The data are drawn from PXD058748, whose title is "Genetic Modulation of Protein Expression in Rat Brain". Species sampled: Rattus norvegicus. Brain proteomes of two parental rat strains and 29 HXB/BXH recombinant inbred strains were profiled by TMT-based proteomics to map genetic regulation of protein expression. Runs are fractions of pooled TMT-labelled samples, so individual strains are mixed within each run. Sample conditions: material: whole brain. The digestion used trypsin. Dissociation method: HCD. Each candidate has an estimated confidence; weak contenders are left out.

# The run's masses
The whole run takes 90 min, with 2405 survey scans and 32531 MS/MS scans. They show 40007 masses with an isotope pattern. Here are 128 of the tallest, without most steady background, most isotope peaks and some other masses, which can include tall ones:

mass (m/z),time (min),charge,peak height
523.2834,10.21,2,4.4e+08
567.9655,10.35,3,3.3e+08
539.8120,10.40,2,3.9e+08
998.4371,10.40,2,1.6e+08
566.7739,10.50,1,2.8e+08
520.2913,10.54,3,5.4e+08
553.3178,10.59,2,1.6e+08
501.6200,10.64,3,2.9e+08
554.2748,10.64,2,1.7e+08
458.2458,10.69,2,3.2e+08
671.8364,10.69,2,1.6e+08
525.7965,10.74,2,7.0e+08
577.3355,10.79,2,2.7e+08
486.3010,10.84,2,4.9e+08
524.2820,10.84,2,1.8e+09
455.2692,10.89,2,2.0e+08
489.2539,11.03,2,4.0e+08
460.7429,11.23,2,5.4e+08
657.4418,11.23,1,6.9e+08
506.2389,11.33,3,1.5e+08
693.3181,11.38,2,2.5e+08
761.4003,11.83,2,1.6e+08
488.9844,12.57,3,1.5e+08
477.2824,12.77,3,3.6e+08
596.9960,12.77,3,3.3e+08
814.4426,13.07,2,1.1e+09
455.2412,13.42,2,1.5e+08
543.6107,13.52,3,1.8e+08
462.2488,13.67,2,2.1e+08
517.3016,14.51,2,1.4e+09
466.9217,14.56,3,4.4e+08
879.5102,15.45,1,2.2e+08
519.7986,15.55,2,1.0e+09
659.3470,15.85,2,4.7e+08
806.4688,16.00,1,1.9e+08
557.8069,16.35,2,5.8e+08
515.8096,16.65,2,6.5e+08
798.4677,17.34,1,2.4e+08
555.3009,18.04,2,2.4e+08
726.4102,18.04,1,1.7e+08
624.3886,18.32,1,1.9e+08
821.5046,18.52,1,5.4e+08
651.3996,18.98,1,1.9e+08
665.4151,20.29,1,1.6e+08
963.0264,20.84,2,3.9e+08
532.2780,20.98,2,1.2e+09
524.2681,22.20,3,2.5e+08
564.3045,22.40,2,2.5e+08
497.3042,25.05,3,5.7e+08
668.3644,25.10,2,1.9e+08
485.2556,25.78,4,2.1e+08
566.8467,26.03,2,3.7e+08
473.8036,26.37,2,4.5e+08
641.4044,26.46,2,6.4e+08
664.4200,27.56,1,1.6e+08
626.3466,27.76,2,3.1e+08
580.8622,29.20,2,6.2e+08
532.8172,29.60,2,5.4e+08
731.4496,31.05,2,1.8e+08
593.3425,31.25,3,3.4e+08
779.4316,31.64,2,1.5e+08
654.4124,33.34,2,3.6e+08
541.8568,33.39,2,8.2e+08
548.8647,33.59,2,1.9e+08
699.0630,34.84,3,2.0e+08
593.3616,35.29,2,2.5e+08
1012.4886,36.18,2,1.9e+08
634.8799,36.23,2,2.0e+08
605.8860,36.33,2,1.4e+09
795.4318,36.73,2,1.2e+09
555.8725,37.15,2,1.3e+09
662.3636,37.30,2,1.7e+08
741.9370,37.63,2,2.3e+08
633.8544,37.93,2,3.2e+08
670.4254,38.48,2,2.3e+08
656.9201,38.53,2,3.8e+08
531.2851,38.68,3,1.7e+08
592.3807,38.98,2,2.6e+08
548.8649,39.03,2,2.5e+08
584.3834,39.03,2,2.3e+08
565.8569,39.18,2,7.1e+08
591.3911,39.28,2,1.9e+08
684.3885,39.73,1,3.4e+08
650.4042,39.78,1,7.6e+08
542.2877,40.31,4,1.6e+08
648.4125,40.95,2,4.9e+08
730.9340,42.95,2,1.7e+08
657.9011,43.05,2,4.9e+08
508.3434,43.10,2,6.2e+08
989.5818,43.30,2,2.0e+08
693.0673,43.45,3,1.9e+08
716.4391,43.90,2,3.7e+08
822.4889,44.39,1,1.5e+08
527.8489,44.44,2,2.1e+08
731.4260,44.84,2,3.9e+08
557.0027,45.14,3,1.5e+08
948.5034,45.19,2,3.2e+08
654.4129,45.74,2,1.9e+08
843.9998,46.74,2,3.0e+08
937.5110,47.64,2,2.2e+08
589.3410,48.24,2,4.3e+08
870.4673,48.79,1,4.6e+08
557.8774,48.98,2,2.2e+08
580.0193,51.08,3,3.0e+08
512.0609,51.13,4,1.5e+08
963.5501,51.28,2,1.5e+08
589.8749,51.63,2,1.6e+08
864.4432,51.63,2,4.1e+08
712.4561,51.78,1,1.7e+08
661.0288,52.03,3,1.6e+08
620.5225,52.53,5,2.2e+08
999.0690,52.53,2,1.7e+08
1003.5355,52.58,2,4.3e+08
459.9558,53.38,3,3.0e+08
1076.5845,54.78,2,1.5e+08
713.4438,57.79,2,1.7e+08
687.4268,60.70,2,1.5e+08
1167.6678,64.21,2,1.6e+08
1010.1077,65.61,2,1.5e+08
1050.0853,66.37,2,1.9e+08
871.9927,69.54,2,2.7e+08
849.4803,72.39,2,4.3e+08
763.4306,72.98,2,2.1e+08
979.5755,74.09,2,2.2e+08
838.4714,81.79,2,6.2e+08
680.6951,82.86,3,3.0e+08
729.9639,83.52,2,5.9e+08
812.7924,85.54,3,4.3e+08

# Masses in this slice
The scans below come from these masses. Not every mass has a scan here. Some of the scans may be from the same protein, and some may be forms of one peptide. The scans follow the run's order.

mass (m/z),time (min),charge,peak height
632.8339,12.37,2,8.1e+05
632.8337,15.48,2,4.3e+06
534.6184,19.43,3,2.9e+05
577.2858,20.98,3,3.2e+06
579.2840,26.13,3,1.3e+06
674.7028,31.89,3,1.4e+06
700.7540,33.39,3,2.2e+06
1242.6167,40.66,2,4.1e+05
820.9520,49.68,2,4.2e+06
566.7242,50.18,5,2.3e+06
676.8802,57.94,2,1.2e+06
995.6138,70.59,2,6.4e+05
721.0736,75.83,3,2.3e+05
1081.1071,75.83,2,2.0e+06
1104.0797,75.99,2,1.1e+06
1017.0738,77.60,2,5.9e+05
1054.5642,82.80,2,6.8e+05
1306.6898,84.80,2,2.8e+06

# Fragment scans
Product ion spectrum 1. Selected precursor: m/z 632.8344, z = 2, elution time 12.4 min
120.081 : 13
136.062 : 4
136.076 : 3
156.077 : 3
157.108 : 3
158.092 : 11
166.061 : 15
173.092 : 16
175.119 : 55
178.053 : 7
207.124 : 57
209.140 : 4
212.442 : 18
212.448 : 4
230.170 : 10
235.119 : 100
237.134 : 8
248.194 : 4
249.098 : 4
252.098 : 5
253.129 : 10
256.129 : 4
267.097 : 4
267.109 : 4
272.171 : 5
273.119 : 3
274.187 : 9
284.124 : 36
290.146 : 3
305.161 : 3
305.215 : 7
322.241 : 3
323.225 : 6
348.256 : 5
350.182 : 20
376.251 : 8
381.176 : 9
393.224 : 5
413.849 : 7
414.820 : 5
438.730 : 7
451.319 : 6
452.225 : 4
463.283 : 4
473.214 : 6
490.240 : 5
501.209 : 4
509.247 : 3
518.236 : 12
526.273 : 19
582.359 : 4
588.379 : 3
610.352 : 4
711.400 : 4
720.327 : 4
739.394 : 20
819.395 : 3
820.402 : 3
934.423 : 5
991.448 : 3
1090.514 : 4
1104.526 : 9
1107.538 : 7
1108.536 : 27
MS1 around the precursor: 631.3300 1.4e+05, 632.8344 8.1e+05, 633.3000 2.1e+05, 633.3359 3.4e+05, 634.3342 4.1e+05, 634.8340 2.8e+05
Suggested sequence: (tmtpro)-ASFEHVDR
How sure: very strong, 99%
Also possible: n/a
Source protein: Ras-related protein M-Ras (Mras, P97538)
Fragment annotation:
imm(F)	120.081
y1-18	157.108
y1-17	158.092
y1	175.119
y2-17	273.119
y2	290.146
cleaved tag	305.215
a1	348.256
b1	376.251
b5(2+)	438.730
b2	463.283
int(SFEH)	501.209
y4-17	509.247
y4	526.273
a3	582.359
b3	610.352
a4	711.400
b4	739.394

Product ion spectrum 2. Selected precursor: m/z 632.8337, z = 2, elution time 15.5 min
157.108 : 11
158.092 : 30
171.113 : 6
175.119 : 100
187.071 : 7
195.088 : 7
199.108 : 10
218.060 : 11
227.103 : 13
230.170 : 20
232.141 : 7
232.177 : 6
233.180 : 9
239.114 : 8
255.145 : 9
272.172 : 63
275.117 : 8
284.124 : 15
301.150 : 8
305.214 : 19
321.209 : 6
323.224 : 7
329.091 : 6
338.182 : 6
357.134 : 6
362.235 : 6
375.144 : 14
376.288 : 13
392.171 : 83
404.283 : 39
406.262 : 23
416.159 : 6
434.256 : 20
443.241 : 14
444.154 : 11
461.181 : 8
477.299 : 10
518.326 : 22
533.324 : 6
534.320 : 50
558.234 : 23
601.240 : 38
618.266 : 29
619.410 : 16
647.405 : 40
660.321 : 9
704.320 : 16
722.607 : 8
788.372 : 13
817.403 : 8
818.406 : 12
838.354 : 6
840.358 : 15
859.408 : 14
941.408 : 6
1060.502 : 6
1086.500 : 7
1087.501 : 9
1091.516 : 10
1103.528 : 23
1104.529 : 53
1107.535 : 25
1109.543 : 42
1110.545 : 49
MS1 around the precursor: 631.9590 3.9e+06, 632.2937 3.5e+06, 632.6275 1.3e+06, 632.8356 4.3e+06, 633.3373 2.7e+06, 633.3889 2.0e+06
Suggested sequence: (tmtpro)-TAGLPEGC(cam)R
How sure: very strong, 98%
Also possible: n/a
Source protein: Ubiquitin carboxyl-terminal hydrolase 10 (Usp10, Q3KR59)
Fragment annotation:
y1-18	157.108
y1-17	158.092
y1	175.119
int(PEG)	284.124
cleaved tag	305.214
y3-17	375.144
y3	392.171
b1	406.262
int(PEGC(cam))	444.154
b2	477.299
b3	534.320
y5-17	601.240
y5	618.266
a4	619.410
b4	647.405
y7	788.372
y8	859.408

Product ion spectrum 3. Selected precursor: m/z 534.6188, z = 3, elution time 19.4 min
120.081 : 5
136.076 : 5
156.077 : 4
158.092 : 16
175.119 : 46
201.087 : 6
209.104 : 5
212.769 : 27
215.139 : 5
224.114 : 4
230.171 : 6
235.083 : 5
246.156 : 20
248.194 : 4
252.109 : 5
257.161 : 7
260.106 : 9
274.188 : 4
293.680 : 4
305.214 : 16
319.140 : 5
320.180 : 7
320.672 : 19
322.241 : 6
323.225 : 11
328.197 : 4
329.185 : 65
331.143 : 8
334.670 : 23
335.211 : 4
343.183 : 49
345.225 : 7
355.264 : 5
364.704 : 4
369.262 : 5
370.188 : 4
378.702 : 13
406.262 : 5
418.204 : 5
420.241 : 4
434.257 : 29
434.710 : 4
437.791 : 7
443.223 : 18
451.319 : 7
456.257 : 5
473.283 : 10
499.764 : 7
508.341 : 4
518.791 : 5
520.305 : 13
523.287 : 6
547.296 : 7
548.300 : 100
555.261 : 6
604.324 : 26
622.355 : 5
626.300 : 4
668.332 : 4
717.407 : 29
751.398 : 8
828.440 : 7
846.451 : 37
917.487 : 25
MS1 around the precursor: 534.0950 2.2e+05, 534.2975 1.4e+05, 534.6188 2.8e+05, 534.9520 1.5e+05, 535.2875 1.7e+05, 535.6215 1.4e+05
Suggested sequence: (tmtpro)-ENHAEIMQAVR
How sure: very strong, 99%
Also possible: n/a
Source protein: BTB/POZ domain-containing protein 9 (Btbd9, Q5PQR3)
Fragment annotation:
y1-17	158.092
y1	175.119
int(AE)	201.087
int(HA)	209.104
int(NH-28)	224.114
int(NH)	252.109
y2-17	257.161
int(MQ)	260.106
y2	274.188
cleaved tag	305.214
y3-17	328.197
int(MQA)	331.143
b3-17(2+)	334.670
b3(2+)	343.183
y3	345.225
b4-17(2+)	370.188
b4(2+)	378.702
a1	406.262
b1	434.257
b5-17(2+)	434.710
b5(2+)	443.223
y4-17	456.257
y4	473.283
b6(2+)	499.764
a2	520.305
b2	548.300
y5	604.324
b3-17	668.332
y6	717.407
y7-18	828.440
y7	846.451
y8	917.487

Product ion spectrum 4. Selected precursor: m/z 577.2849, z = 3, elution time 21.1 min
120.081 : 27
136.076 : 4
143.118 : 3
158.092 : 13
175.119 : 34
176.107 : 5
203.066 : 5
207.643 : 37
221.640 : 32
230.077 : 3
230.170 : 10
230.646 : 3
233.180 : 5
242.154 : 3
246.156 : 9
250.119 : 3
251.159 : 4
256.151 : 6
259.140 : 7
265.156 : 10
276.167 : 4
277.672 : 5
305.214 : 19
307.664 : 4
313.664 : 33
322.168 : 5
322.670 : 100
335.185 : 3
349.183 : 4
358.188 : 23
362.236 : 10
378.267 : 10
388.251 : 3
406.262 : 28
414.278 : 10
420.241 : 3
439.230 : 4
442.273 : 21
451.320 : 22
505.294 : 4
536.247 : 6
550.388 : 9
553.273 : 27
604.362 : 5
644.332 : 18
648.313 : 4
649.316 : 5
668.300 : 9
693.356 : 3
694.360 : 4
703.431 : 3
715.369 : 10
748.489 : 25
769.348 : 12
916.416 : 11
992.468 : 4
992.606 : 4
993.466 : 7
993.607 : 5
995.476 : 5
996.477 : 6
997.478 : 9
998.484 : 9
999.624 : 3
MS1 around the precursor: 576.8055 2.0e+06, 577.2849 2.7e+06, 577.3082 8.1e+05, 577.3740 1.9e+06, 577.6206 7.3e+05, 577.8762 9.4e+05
Suggested sequence: (tmtpro)-HSDAVFTDNYTR
How sure: very strong, 99%
Also possible: n/a
Source protein: VIP peptides (Vip, P01283)
Fragment annotation:
imm(F)	120.081
imm(Y)	136.076
y1-17	158.092
y1	175.119
int(SD)	203.066
b1(2+)	221.640
int(DN)	230.077
b2-18(2+)	256.151
y2-17	259.140
b2(2+)	265.156
y2	276.167
cleaved tag	305.214
b3-18(2+)	313.664
b3(2+)	322.670
b4-18(2+)	349.183
b4(2+)	358.188
a1	414.278
y3	439.230
b1	442.273
y4-17	536.247
y4	553.273
b3	644.332
y5	668.300
b4	715.369
y6	769.348
y7	916.416
y8-18	997.478
y8-18+i	998.484

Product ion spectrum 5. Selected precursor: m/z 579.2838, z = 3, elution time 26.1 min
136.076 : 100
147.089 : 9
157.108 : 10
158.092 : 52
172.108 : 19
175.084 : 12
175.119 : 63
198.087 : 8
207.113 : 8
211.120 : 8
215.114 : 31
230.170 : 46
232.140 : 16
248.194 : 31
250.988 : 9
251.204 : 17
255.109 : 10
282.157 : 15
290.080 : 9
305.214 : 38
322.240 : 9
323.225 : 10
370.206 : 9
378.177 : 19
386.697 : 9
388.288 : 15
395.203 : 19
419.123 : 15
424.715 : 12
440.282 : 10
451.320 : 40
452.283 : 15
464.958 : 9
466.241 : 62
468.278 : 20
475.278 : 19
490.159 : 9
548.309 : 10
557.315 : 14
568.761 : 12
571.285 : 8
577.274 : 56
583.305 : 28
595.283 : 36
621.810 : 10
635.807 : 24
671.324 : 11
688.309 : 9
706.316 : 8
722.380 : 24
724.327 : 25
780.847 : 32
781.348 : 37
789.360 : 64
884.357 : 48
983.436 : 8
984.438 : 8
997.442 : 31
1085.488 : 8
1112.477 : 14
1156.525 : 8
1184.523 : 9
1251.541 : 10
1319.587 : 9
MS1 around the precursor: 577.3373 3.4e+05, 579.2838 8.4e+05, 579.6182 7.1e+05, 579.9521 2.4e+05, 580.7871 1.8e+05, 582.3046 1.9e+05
Suggested sequence: (tmtpro)-YDRIC(cam)EEAYGR
How sure: very strong, 99%
Also possible: n/a
Source protein: 2-oxoglutarate dehydrogenase-like, mitochondrial (Ogdhl, D3ZQD3)
Fragment annotation:
imm(Y)	136.076
y1-18	157.108
y1-17	158.092
y1	175.119
y2-17	215.114
y2	232.140
int(C(cam)E)	290.080
cleaved tag	305.214
b3(2+)	370.206
y3-17	378.177
y3	395.203
int(C(cam)EE)	419.123
a1	440.282
y4	466.241
b1	468.278
int(C(cam)EEA)	490.159
y9-17(2+)	568.761
b6(2+)	571.285
y9(2+)	577.274
b2	583.305
y5	595.283
b7(2+)	635.807
b8(2+)	671.324
y6-18	706.316
b3-17	722.380
y6	724.327
y7	884.357
y8	997.442
y10-17	1251.541

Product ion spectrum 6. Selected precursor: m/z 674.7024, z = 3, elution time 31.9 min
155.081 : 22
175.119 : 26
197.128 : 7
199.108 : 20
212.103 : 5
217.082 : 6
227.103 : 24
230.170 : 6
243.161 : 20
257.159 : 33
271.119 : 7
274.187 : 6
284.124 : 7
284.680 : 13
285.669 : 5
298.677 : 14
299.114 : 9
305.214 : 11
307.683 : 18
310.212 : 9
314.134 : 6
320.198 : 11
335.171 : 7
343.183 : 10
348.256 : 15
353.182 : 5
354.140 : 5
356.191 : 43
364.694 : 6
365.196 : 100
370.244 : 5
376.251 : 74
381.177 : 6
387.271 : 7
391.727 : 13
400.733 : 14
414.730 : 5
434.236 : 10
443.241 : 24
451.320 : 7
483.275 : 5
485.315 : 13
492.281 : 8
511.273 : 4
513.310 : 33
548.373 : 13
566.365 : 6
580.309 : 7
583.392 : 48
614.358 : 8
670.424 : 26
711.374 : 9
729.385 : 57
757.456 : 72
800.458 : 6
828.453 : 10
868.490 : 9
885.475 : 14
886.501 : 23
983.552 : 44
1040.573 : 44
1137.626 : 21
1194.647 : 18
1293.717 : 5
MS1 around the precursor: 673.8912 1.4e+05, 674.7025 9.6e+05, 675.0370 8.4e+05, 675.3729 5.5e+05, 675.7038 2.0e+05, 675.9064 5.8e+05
Suggested sequence: (tmtpro)-AHTDVGPGPESSPVLVR
How sure: very strong, 99%
Also possible: n/a
Source protein: Receptor-type tyrosine-protein phosphatase F (Ptprf, Q64604)
Fragment annotation:
int(GP)	155.081
y1	175.119
int(PV)	197.128
int(PE-28)	199.108
int(GPG)	212.103
int(TD)	217.082
int(PE)	227.103
b2(2+)	257.159
y2	274.187
int(GPE)	284.124
b3-18(2+)	298.677
cleaved tag	305.214
b3(2+)	307.683
int(PVL)	310.212
int(PES)	314.134
a1	348.256
int(HTD)	354.140
b4-18(2+)	356.191
b4(2+)	365.196
y3-17	370.244
b1	376.251
int(PGPE)	381.177
y3	387.271
b5(2+)	414.730
b6-18(2+)	434.236
b6(2+)	443.241
y9-18(2+)	483.275
a2	485.315
y9(2+)	492.281
b8-18(2+)	511.273
b2	513.310
y5-17	566.365
y5	583.392
b3	614.358
y6	670.424
b4-18	711.374
b4	729.385
y7	757.456
a5	800.458
b5	828.453
y8-18	868.490
b6	885.475
y8	886.501
y9	983.552
y10	1040.573
y11	1137.626
y12	1194.647
y13	1293.717

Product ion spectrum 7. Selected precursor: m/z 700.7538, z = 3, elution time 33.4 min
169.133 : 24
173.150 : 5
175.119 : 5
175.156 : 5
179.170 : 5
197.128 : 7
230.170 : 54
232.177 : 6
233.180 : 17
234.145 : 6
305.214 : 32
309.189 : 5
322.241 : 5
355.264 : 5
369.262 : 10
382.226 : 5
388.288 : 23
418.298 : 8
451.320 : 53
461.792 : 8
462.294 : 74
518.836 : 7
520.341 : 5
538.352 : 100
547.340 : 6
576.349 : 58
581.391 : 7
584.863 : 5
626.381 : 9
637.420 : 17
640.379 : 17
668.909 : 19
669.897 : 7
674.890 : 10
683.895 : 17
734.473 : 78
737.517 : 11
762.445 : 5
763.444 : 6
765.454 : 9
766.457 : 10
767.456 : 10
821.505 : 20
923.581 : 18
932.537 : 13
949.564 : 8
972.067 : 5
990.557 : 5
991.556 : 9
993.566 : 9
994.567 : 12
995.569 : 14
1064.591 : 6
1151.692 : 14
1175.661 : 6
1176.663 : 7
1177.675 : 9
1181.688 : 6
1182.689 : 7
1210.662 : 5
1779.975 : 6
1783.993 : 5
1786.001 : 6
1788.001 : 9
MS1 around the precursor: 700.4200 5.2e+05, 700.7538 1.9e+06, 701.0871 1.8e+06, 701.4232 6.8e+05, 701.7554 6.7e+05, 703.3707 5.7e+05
Suggested sequence: (tmtpro)-K(tmtpro)ADIDQSPVSK(tmtpro)
How sure: very strong, 99%
Also possible: n/a
Source protein: Peptidyl-prolyl cis-trans isomerase G (Ppig, O55035)
Fragment annotation:
int(PV-28)	169.133
int(PV)	197.128
cleaved tag	305.214
b1(2+)	369.262
y1	451.320
b3(2+)	462.294
b4(2+)	518.836
y2-18	520.341
y2	538.352
b5(2+)	576.349
y3	637.420
b6(2+)	640.379
b7-18(2+)	674.890
b7(2+)	683.895
y4	734.473
b1	737.517
y5	821.505
b3	923.581
y6-17	932.537
y6	949.564
y7	1064.591
b5	1151.692
y8	1177.675

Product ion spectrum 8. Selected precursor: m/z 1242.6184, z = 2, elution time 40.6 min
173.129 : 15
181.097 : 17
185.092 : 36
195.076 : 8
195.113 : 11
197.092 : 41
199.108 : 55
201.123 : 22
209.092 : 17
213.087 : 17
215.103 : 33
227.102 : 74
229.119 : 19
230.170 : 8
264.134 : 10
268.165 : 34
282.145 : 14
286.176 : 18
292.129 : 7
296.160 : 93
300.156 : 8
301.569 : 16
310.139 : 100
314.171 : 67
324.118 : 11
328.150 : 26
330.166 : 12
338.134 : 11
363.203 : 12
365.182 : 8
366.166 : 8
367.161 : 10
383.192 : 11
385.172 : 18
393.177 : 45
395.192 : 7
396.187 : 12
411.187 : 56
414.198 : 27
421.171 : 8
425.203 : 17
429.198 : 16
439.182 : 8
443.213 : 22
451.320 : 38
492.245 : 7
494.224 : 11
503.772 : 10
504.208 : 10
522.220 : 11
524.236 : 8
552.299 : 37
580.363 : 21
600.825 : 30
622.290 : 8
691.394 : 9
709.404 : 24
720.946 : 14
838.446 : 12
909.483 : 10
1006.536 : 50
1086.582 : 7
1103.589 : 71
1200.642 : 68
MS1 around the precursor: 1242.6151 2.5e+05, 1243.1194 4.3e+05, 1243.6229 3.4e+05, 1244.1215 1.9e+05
Suggested sequence: (ac)-ATVEPETTPTTNPPPAEEEK(tmtpro)
How sure: very strong, 99%
Also possible: n/a
Source protein: Eukaryotic translation initiation factor 4E (Eif4e, P63074)
Fragment annotation:
b2-18	197.092
b2	215.103
int(TTP-18)	282.145
a3	286.176
b3-18	296.160
int(TTP)	300.156
int(PET-18)	310.139
b3	314.171
int(PET)	328.150
int(TVE)	330.166
int(PPPA)	363.203
int(PPAE)	395.192
int(PTTN)	414.198
b4-18	425.203
int(PETT)	429.198
b4	443.213
y1	451.320
int(PPPAE)	492.245
int(PPAEE)	524.236
y2	580.363
y3-18	691.394
y3	709.404
y4	838.446
y5	909.483
y6	1006.536
y7	1103.589
y8	1200.642

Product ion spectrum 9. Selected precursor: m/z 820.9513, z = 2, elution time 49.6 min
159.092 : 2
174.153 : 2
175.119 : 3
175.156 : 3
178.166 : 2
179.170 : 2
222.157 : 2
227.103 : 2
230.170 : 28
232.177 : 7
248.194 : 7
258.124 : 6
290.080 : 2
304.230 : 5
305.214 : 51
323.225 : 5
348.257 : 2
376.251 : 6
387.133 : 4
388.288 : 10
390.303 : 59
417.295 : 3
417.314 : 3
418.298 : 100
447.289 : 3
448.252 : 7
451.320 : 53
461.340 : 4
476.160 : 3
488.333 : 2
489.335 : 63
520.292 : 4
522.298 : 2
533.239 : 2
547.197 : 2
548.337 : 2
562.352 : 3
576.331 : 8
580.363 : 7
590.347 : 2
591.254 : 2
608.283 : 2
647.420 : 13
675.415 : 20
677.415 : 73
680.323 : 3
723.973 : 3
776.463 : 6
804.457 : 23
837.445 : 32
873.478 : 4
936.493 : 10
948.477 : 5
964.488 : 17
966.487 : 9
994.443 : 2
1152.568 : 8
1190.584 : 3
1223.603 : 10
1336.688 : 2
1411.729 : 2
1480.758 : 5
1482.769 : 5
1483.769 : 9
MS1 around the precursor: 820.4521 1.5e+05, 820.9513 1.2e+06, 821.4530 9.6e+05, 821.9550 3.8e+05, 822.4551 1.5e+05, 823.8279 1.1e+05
Suggested sequence: (tmtpro)-IAWEC(cam)PEK(tmtpro)
How sure: very strong, 99%
Also possible: n/a
Source protein: (E3-independent) E2 ubiquitin-conjugating enzyme (Ube2o, A0A8I6A0W6)
Fragment annotation:
imm(W)	159.092
int(PE)	227.103
int(AW)	258.124
int(EC(cam))	290.080
cleaved tag	305.214
int(EC(cam)P)	387.133
a1	390.303
b1	418.298
y1	451.320
a2	461.340
int(WEC(cam))	476.160
b2	489.335
int(AWEC(cam))	547.197
y2-18	562.352
y2	580.363
a3	647.420
b3	675.415
y3	677.415
a4	776.463
b4	804.457
y4	837.445
a5	936.493
y5-18	948.477
b5	964.488
y5	966.487
y6	1152.568
b7	1190.584
y7	1223.603

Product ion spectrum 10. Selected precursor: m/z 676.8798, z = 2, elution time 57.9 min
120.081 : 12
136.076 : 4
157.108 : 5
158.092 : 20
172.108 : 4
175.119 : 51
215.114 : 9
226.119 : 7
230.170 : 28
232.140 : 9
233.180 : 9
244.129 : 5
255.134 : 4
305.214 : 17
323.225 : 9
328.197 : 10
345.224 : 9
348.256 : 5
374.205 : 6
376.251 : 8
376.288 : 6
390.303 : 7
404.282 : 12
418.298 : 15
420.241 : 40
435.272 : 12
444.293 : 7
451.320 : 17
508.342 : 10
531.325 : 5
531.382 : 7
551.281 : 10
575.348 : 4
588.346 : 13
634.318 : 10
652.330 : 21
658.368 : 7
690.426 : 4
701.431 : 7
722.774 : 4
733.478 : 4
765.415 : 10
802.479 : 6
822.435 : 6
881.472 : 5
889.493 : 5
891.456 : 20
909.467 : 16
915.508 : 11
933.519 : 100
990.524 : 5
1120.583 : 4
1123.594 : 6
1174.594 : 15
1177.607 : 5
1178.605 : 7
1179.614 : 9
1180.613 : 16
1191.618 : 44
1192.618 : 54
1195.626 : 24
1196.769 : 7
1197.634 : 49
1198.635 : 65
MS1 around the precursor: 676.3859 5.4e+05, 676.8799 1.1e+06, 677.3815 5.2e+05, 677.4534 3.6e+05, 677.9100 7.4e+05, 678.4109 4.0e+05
Suggested sequence: (tmtpro)-DMTLGSVLGR
How sure: very strong, 99%
Also possible: n/a
Source protein: Peroxisomal acyl-coenzyme A oxidase 1 (Acox1, P07872)
Fragment annotation:
y1-18	157.108
y1-17	158.092
y1	175.119
y2-17	215.114
int(GSV-18)	226.119
y2	232.140
int(GSV)	244.129
cleaved tag	305.214
y3-17	328.197
y3	345.224
b1	420.241
y4	444.293
y5	531.325
b2	551.281
y6	588.346
b3-18	634.318
b3	652.330
y7	701.431
b4	765.415
y8	802.479
b5	822.435
a6	881.472
b6-18	891.456
b6	909.467
y9-18	915.508
y9	933.519
b7-18	990.524

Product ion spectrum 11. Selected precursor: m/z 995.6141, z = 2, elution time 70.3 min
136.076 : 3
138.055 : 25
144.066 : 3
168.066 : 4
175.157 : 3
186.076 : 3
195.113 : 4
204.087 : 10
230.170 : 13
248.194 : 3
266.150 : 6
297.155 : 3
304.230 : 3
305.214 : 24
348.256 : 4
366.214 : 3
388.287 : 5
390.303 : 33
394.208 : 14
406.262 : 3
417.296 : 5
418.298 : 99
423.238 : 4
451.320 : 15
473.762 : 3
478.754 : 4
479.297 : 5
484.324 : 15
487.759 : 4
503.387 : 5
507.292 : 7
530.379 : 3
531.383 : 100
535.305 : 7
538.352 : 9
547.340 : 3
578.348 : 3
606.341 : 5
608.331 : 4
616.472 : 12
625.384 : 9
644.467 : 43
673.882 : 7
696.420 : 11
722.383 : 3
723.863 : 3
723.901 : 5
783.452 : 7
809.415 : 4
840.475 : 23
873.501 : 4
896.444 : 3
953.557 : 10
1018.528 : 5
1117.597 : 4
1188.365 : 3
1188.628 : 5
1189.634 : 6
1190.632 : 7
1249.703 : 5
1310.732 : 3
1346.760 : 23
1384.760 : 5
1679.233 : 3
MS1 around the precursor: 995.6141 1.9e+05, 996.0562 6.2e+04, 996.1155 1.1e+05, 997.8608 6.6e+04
Suggested sequence: (tmtpro)-LLLPPAQIGSASSK(tmtpro)
How sure: very strong, 99%
Also possible: n/a
Source protein: Neural cell adhesion molecule L1-like protein (Chl1, M0RC17)
Fragment annotation:
int(PP)	195.113
int(PPA)	266.150
int(PAQ)	297.155
cleaved tag	305.214
a1	390.303
int(PPAQ)	394.208
b1	418.298
y1	451.320
a2	503.387
int(PPAQI)	507.292
b2	531.383
y2	538.352
a3	616.472
y3	625.384
b3	644.467
y11(2+)	673.882
y4	696.420
y5	783.452
y6	840.475
y7	953.557
y10	1249.703
y11	1346.760

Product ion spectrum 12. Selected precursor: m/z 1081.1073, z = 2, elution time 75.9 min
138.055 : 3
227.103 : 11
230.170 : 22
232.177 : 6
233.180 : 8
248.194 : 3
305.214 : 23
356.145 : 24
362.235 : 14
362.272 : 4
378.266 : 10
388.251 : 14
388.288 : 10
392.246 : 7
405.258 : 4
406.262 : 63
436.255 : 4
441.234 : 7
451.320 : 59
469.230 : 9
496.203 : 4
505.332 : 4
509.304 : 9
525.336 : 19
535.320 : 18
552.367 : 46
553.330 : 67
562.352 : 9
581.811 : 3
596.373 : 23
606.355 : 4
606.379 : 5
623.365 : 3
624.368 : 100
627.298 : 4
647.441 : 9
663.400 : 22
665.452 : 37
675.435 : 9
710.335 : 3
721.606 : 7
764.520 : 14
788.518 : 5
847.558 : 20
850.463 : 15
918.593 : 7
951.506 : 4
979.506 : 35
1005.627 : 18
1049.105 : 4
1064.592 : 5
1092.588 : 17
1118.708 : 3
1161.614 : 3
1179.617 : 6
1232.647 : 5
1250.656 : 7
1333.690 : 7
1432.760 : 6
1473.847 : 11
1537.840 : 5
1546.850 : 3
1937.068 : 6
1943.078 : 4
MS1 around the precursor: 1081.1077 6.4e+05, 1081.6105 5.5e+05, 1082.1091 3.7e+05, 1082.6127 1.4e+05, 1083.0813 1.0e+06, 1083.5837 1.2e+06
Suggested sequence: (tmtpro)-TFAPEEISAM(ox)VLTK(tmtpro)
How sure: very strong, 99%
Also possible: n/a
Source protein: Endoplasmic reticulum chaperone BiP (Hspa5, P06761)
Fragment annotation:
int(PE)	227.103
cleaved tag	305.214
int(PEE)	356.145
a1	378.266
b1	406.262
y1	451.320
int(PEEI)	469.230
a2	525.336
y7(2+)	535.320
y2	552.367
b2	553.330
a3	596.373
b3-18	606.355
b3	624.368
int(PEEISA)	627.298
y3-18	647.441
y3	665.452
y4	764.520
y5-64	847.558
b5	850.463
y6-64	918.593
a6	951.506
b6	979.506
y7-64	1005.627
prec-64(2+)	1049.105
a7	1064.592
b7	1092.588
y8-64	1118.708
b8-18	1161.614
b8	1179.617
b9-18	1232.647
b9	1250.656
b10-64	1333.690
b11-64	1432.760
y11-64	1473.847
y11	1537.840

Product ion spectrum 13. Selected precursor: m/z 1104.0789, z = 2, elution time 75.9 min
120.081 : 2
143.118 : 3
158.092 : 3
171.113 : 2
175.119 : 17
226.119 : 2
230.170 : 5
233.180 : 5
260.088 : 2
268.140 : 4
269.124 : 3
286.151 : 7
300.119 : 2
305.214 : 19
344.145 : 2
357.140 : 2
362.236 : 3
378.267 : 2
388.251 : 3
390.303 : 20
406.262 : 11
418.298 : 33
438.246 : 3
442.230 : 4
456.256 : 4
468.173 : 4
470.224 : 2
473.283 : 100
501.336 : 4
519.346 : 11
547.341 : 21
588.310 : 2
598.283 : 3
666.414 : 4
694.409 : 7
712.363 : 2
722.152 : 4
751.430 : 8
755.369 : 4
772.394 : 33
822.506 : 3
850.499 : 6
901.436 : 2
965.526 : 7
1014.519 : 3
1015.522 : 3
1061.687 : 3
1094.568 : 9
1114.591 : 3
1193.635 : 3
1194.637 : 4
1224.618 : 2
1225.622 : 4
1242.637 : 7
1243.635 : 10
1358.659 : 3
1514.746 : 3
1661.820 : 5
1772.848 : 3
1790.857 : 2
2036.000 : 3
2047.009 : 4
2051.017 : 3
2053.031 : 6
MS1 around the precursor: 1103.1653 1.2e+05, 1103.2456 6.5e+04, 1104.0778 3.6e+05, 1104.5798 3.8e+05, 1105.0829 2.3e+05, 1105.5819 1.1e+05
Suggested sequence: (tmtpro)-IEFGVDEVIEPSDGLQR
How sure: very strong, 99%
Also possible: n/a
Source protein: Ubiquitin carboxyl-terminal hydrolase 10 (Usp10, Q3KR59)
Fragment annotation:
imm(F)	120.081
int(GL-28)	143.118
y1-17	158.092
int(GL)	171.113
y1	175.119
int(SDG)	260.088
y2-17	286.151
int(PSD)	300.119
cleaved tag	305.214
int(VDE)	344.145
int(PSDG)	357.140
a1	390.303
b1	418.298
y4-17	456.256
int(PSDGL)	470.224
y4	473.283
a2	519.346
b2	547.341
y5	588.310
int(PSDGLQ)	598.283
a3	666.414
b3	694.409
b4	751.430
y7-17	755.369
y7	772.394
a5	822.506
b5	850.499
y8	901.436
b6	965.526
y9	1014.519
y9+i	1015.522
b7	1094.568
b8	1193.635
b8+i	1194.637
y11-18	1224.618
y11	1242.637
y11+i	1243.635
y16-17	1772.848

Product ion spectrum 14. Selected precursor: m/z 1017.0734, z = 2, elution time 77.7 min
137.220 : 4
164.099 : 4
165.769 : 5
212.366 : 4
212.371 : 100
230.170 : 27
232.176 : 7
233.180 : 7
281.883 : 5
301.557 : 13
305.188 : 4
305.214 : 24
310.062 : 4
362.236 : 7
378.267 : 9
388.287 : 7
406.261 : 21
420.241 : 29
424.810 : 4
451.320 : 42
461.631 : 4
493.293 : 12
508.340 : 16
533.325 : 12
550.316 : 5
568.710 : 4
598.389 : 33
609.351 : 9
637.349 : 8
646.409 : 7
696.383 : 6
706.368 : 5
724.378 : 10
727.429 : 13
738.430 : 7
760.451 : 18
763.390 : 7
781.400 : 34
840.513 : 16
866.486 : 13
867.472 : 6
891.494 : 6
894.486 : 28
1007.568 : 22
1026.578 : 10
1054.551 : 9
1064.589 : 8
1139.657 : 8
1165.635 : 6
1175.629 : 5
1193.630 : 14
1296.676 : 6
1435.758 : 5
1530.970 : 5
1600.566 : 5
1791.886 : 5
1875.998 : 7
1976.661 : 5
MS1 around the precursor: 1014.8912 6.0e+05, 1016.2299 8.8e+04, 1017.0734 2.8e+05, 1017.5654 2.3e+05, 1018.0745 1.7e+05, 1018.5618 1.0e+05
Suggested sequence: (tmtpro)-TSGSSGLLGELEFK(tmtpro)
How sure: very strong, 99%
Also possible: n/a
Source protein: ARFGEF family member 3 (Arfgef3, A0A8I5ZMK5)
Fragment annotation:
cleaved tag	305.214
a1	378.267
b1	406.261
y1	451.320
b2	493.293
b3	550.316
y2	598.389
a4	609.351
b4	637.349
a5	696.383
b5-18	706.368
b5	724.378
y3	727.429
b6-18	763.390
b6	781.400
y4	840.513
a7	866.486
b7	894.486
b8	1007.568
y6	1026.578
b9	1064.589
y7	1139.657
a10	1165.635
b10-18	1175.629
b10	1193.630
b12	1435.758
Apparently also in the isolation window: (tmtpro)-DLLNMYIETEGK(tmtpro) (2+), giving y2 508.340, b2 533.325, b3 646.409, y4 738.430, b4 760.451, y5 867.472, b5 891.494, b6 1054.551, b8 1296.676

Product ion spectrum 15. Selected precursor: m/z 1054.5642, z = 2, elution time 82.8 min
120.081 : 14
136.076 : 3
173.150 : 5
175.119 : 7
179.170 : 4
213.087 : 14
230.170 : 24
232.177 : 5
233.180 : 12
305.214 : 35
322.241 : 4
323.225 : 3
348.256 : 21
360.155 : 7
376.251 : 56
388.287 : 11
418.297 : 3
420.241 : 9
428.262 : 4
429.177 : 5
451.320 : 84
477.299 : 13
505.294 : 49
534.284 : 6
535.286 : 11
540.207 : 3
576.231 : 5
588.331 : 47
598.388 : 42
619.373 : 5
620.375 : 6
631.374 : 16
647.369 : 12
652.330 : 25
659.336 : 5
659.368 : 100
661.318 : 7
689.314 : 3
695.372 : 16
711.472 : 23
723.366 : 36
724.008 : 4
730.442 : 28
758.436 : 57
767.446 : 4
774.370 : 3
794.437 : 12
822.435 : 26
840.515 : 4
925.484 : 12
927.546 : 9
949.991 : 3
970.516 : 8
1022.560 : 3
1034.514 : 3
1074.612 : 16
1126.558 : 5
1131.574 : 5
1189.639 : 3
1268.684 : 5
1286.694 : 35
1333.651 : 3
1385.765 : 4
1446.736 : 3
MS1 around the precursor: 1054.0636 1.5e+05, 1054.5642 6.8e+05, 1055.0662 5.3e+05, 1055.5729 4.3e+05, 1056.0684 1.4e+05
Suggested sequence: (tmtpro)-AEM(ox)AVPDFSELFK(tmtpro)
How sure: very strong, 99%
Also possible: n/a
Source protein: Endoplasmic reticulum transmembrane helix translocase (Atp13a1, A6KAB6)
Fragment annotation:
imm(F)	120.081
int(PD)	213.087
cleaved tag	305.214
a1	348.256
int(PDF)	360.155
b1	376.251
y1	451.320
a2	477.299
b2	505.294
int(PDFSE)	576.231
b3-64	588.331
y2	598.388
b3	652.330
b4-64	659.368
int(PDFSEL)	689.314
a4	695.372
y3	711.472
b4	723.366
b5-64	758.436
a5	794.437
b5	822.435
y4	840.515
y5	927.546
b7-64	970.516
prec-64(2+)	1022.560
b7	1034.514
y6	1074.612
y7	1189.639
y8-18	1268.684
y8	1286.694
b10-64	1333.651
y9	1385.765
b11-64	1446.736

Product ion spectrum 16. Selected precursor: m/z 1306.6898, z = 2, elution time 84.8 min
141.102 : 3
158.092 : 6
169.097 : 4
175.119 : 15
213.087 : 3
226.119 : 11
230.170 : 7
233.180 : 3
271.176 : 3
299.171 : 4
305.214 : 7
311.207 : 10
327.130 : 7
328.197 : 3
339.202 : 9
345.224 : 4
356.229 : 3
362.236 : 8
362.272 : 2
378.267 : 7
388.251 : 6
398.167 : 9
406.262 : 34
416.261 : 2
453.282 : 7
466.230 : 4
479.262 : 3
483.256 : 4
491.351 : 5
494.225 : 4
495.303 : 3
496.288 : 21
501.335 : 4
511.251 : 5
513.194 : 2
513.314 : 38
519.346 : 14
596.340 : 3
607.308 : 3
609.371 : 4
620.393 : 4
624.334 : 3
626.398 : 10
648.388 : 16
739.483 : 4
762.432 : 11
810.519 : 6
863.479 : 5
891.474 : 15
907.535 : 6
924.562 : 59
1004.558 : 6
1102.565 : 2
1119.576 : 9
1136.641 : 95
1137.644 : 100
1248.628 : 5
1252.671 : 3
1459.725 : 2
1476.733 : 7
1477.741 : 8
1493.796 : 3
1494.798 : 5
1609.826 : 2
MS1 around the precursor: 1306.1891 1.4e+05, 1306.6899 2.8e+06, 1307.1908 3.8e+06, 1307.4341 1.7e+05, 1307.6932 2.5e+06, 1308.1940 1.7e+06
Suggested sequence: (tmtpro)-TLENELDELDPDNALLPAGLR
How sure: very strong, 99%
Also possible: n/a
Source protein: Tropomodulin-1 (Tmod1, P70567)
Fragment annotation:
int(PA-28)	141.102
y1-17	158.092
int(PA)	169.097
y1	175.119
int(DP)	213.087
int(PAG)	226.119
y2-17	271.176
int(NAL)	299.171
cleaved tag	305.214
int(PDN)	327.130
y3-17	328.197
int(LPAG)	339.202
y3	345.224
a1	378.267
int(PDNA)	398.167
b1	406.262
y4	416.261
a2	491.351
y5-17	496.288
b2-18	501.335
int(PDNAL)	511.251
y5	513.314
b2	519.346
y6-17	609.371
a3	620.393
int(PDNALL)	624.334
y6	626.398
b3	648.388
y7	739.483
b4	762.432
y8	810.519
a5	863.479
b5	891.474
y9-17	907.535
y9	924.562
b6	1004.558
b7-17	1102.565
b7	1119.576
y11	1136.641
y11+i	1137.644
b8	1248.628
b10-17	1459.725
b10	1476.733
b10+i	1477.741
y14	1493.796

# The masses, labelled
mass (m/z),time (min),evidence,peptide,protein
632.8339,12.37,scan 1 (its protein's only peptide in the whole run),(tmtpro)-ASFEHVDR,Mras (rests on one peptide)
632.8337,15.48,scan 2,(tmtpro)-TAGLPEGC(cam)R,Usp10
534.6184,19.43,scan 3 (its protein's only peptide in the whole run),(tmtpro)-ENHAEIMQAVR,Btbd9 (rests on one peptide)
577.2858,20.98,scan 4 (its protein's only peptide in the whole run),(tmtpro)-HSDAVFTDNYTR,Vip (rests on one peptide)
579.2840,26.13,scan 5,(tmtpro)-YDRIC(cam)EEAYGR,Ogdhl
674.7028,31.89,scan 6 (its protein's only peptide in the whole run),(tmtpro)-AHTDVGPGPESSPVLVR,Ptprf (rests on one peptide)
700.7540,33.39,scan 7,(tmtpro)-K(tmtpro)ADIDQSPVSK(tmtpro),Ppig
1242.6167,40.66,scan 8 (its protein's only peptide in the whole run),(ac)-ATVEPETTPTTNPPPAEEEK(tmtpro),Eif4e (rests on one peptide)
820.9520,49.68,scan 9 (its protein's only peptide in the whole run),(tmtpro)-IAWEC(cam)PEK(tmtpro),Ube2o (rests on one peptide)
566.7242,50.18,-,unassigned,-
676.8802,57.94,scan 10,(tmtpro)-DMTLGSVLGR,Acox1
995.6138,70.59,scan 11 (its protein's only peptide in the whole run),(tmtpro)-LLLPPAQIGSASSK(tmtpro),Chl1 (rests on one peptide)
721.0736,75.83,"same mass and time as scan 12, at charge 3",(tmtpro)-TFAPEEISAM(ox)VLTK(tmtpro),Hspa5
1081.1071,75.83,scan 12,(tmtpro)-TFAPEEISAM(ox)VLTK(tmtpro),Hspa5
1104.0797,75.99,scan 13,(tmtpro)-IEFGVDEVIEPSDGLQR,Usp10
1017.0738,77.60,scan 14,(tmtpro)-TSGSSGLLGELEFK(tmtpro),Arfgef3
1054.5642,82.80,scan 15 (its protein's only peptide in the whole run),(tmtpro)-AEM(ox)AVPDFSELFK(tmtpro),Atp13a1 (rests on one peptide)
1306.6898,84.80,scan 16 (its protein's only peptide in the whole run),(tmtpro)-TLENELDELDPDNALLPAGLR,Tmod1 (rests on one peptide)

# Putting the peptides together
- Scans 2 and 13: 2 peptides of Ubiquitin carboxyl-terminal hydrolase 10 (Usp10, Q3KR59). These scans cover residues 56-72 and 236-244 of its 794 residues.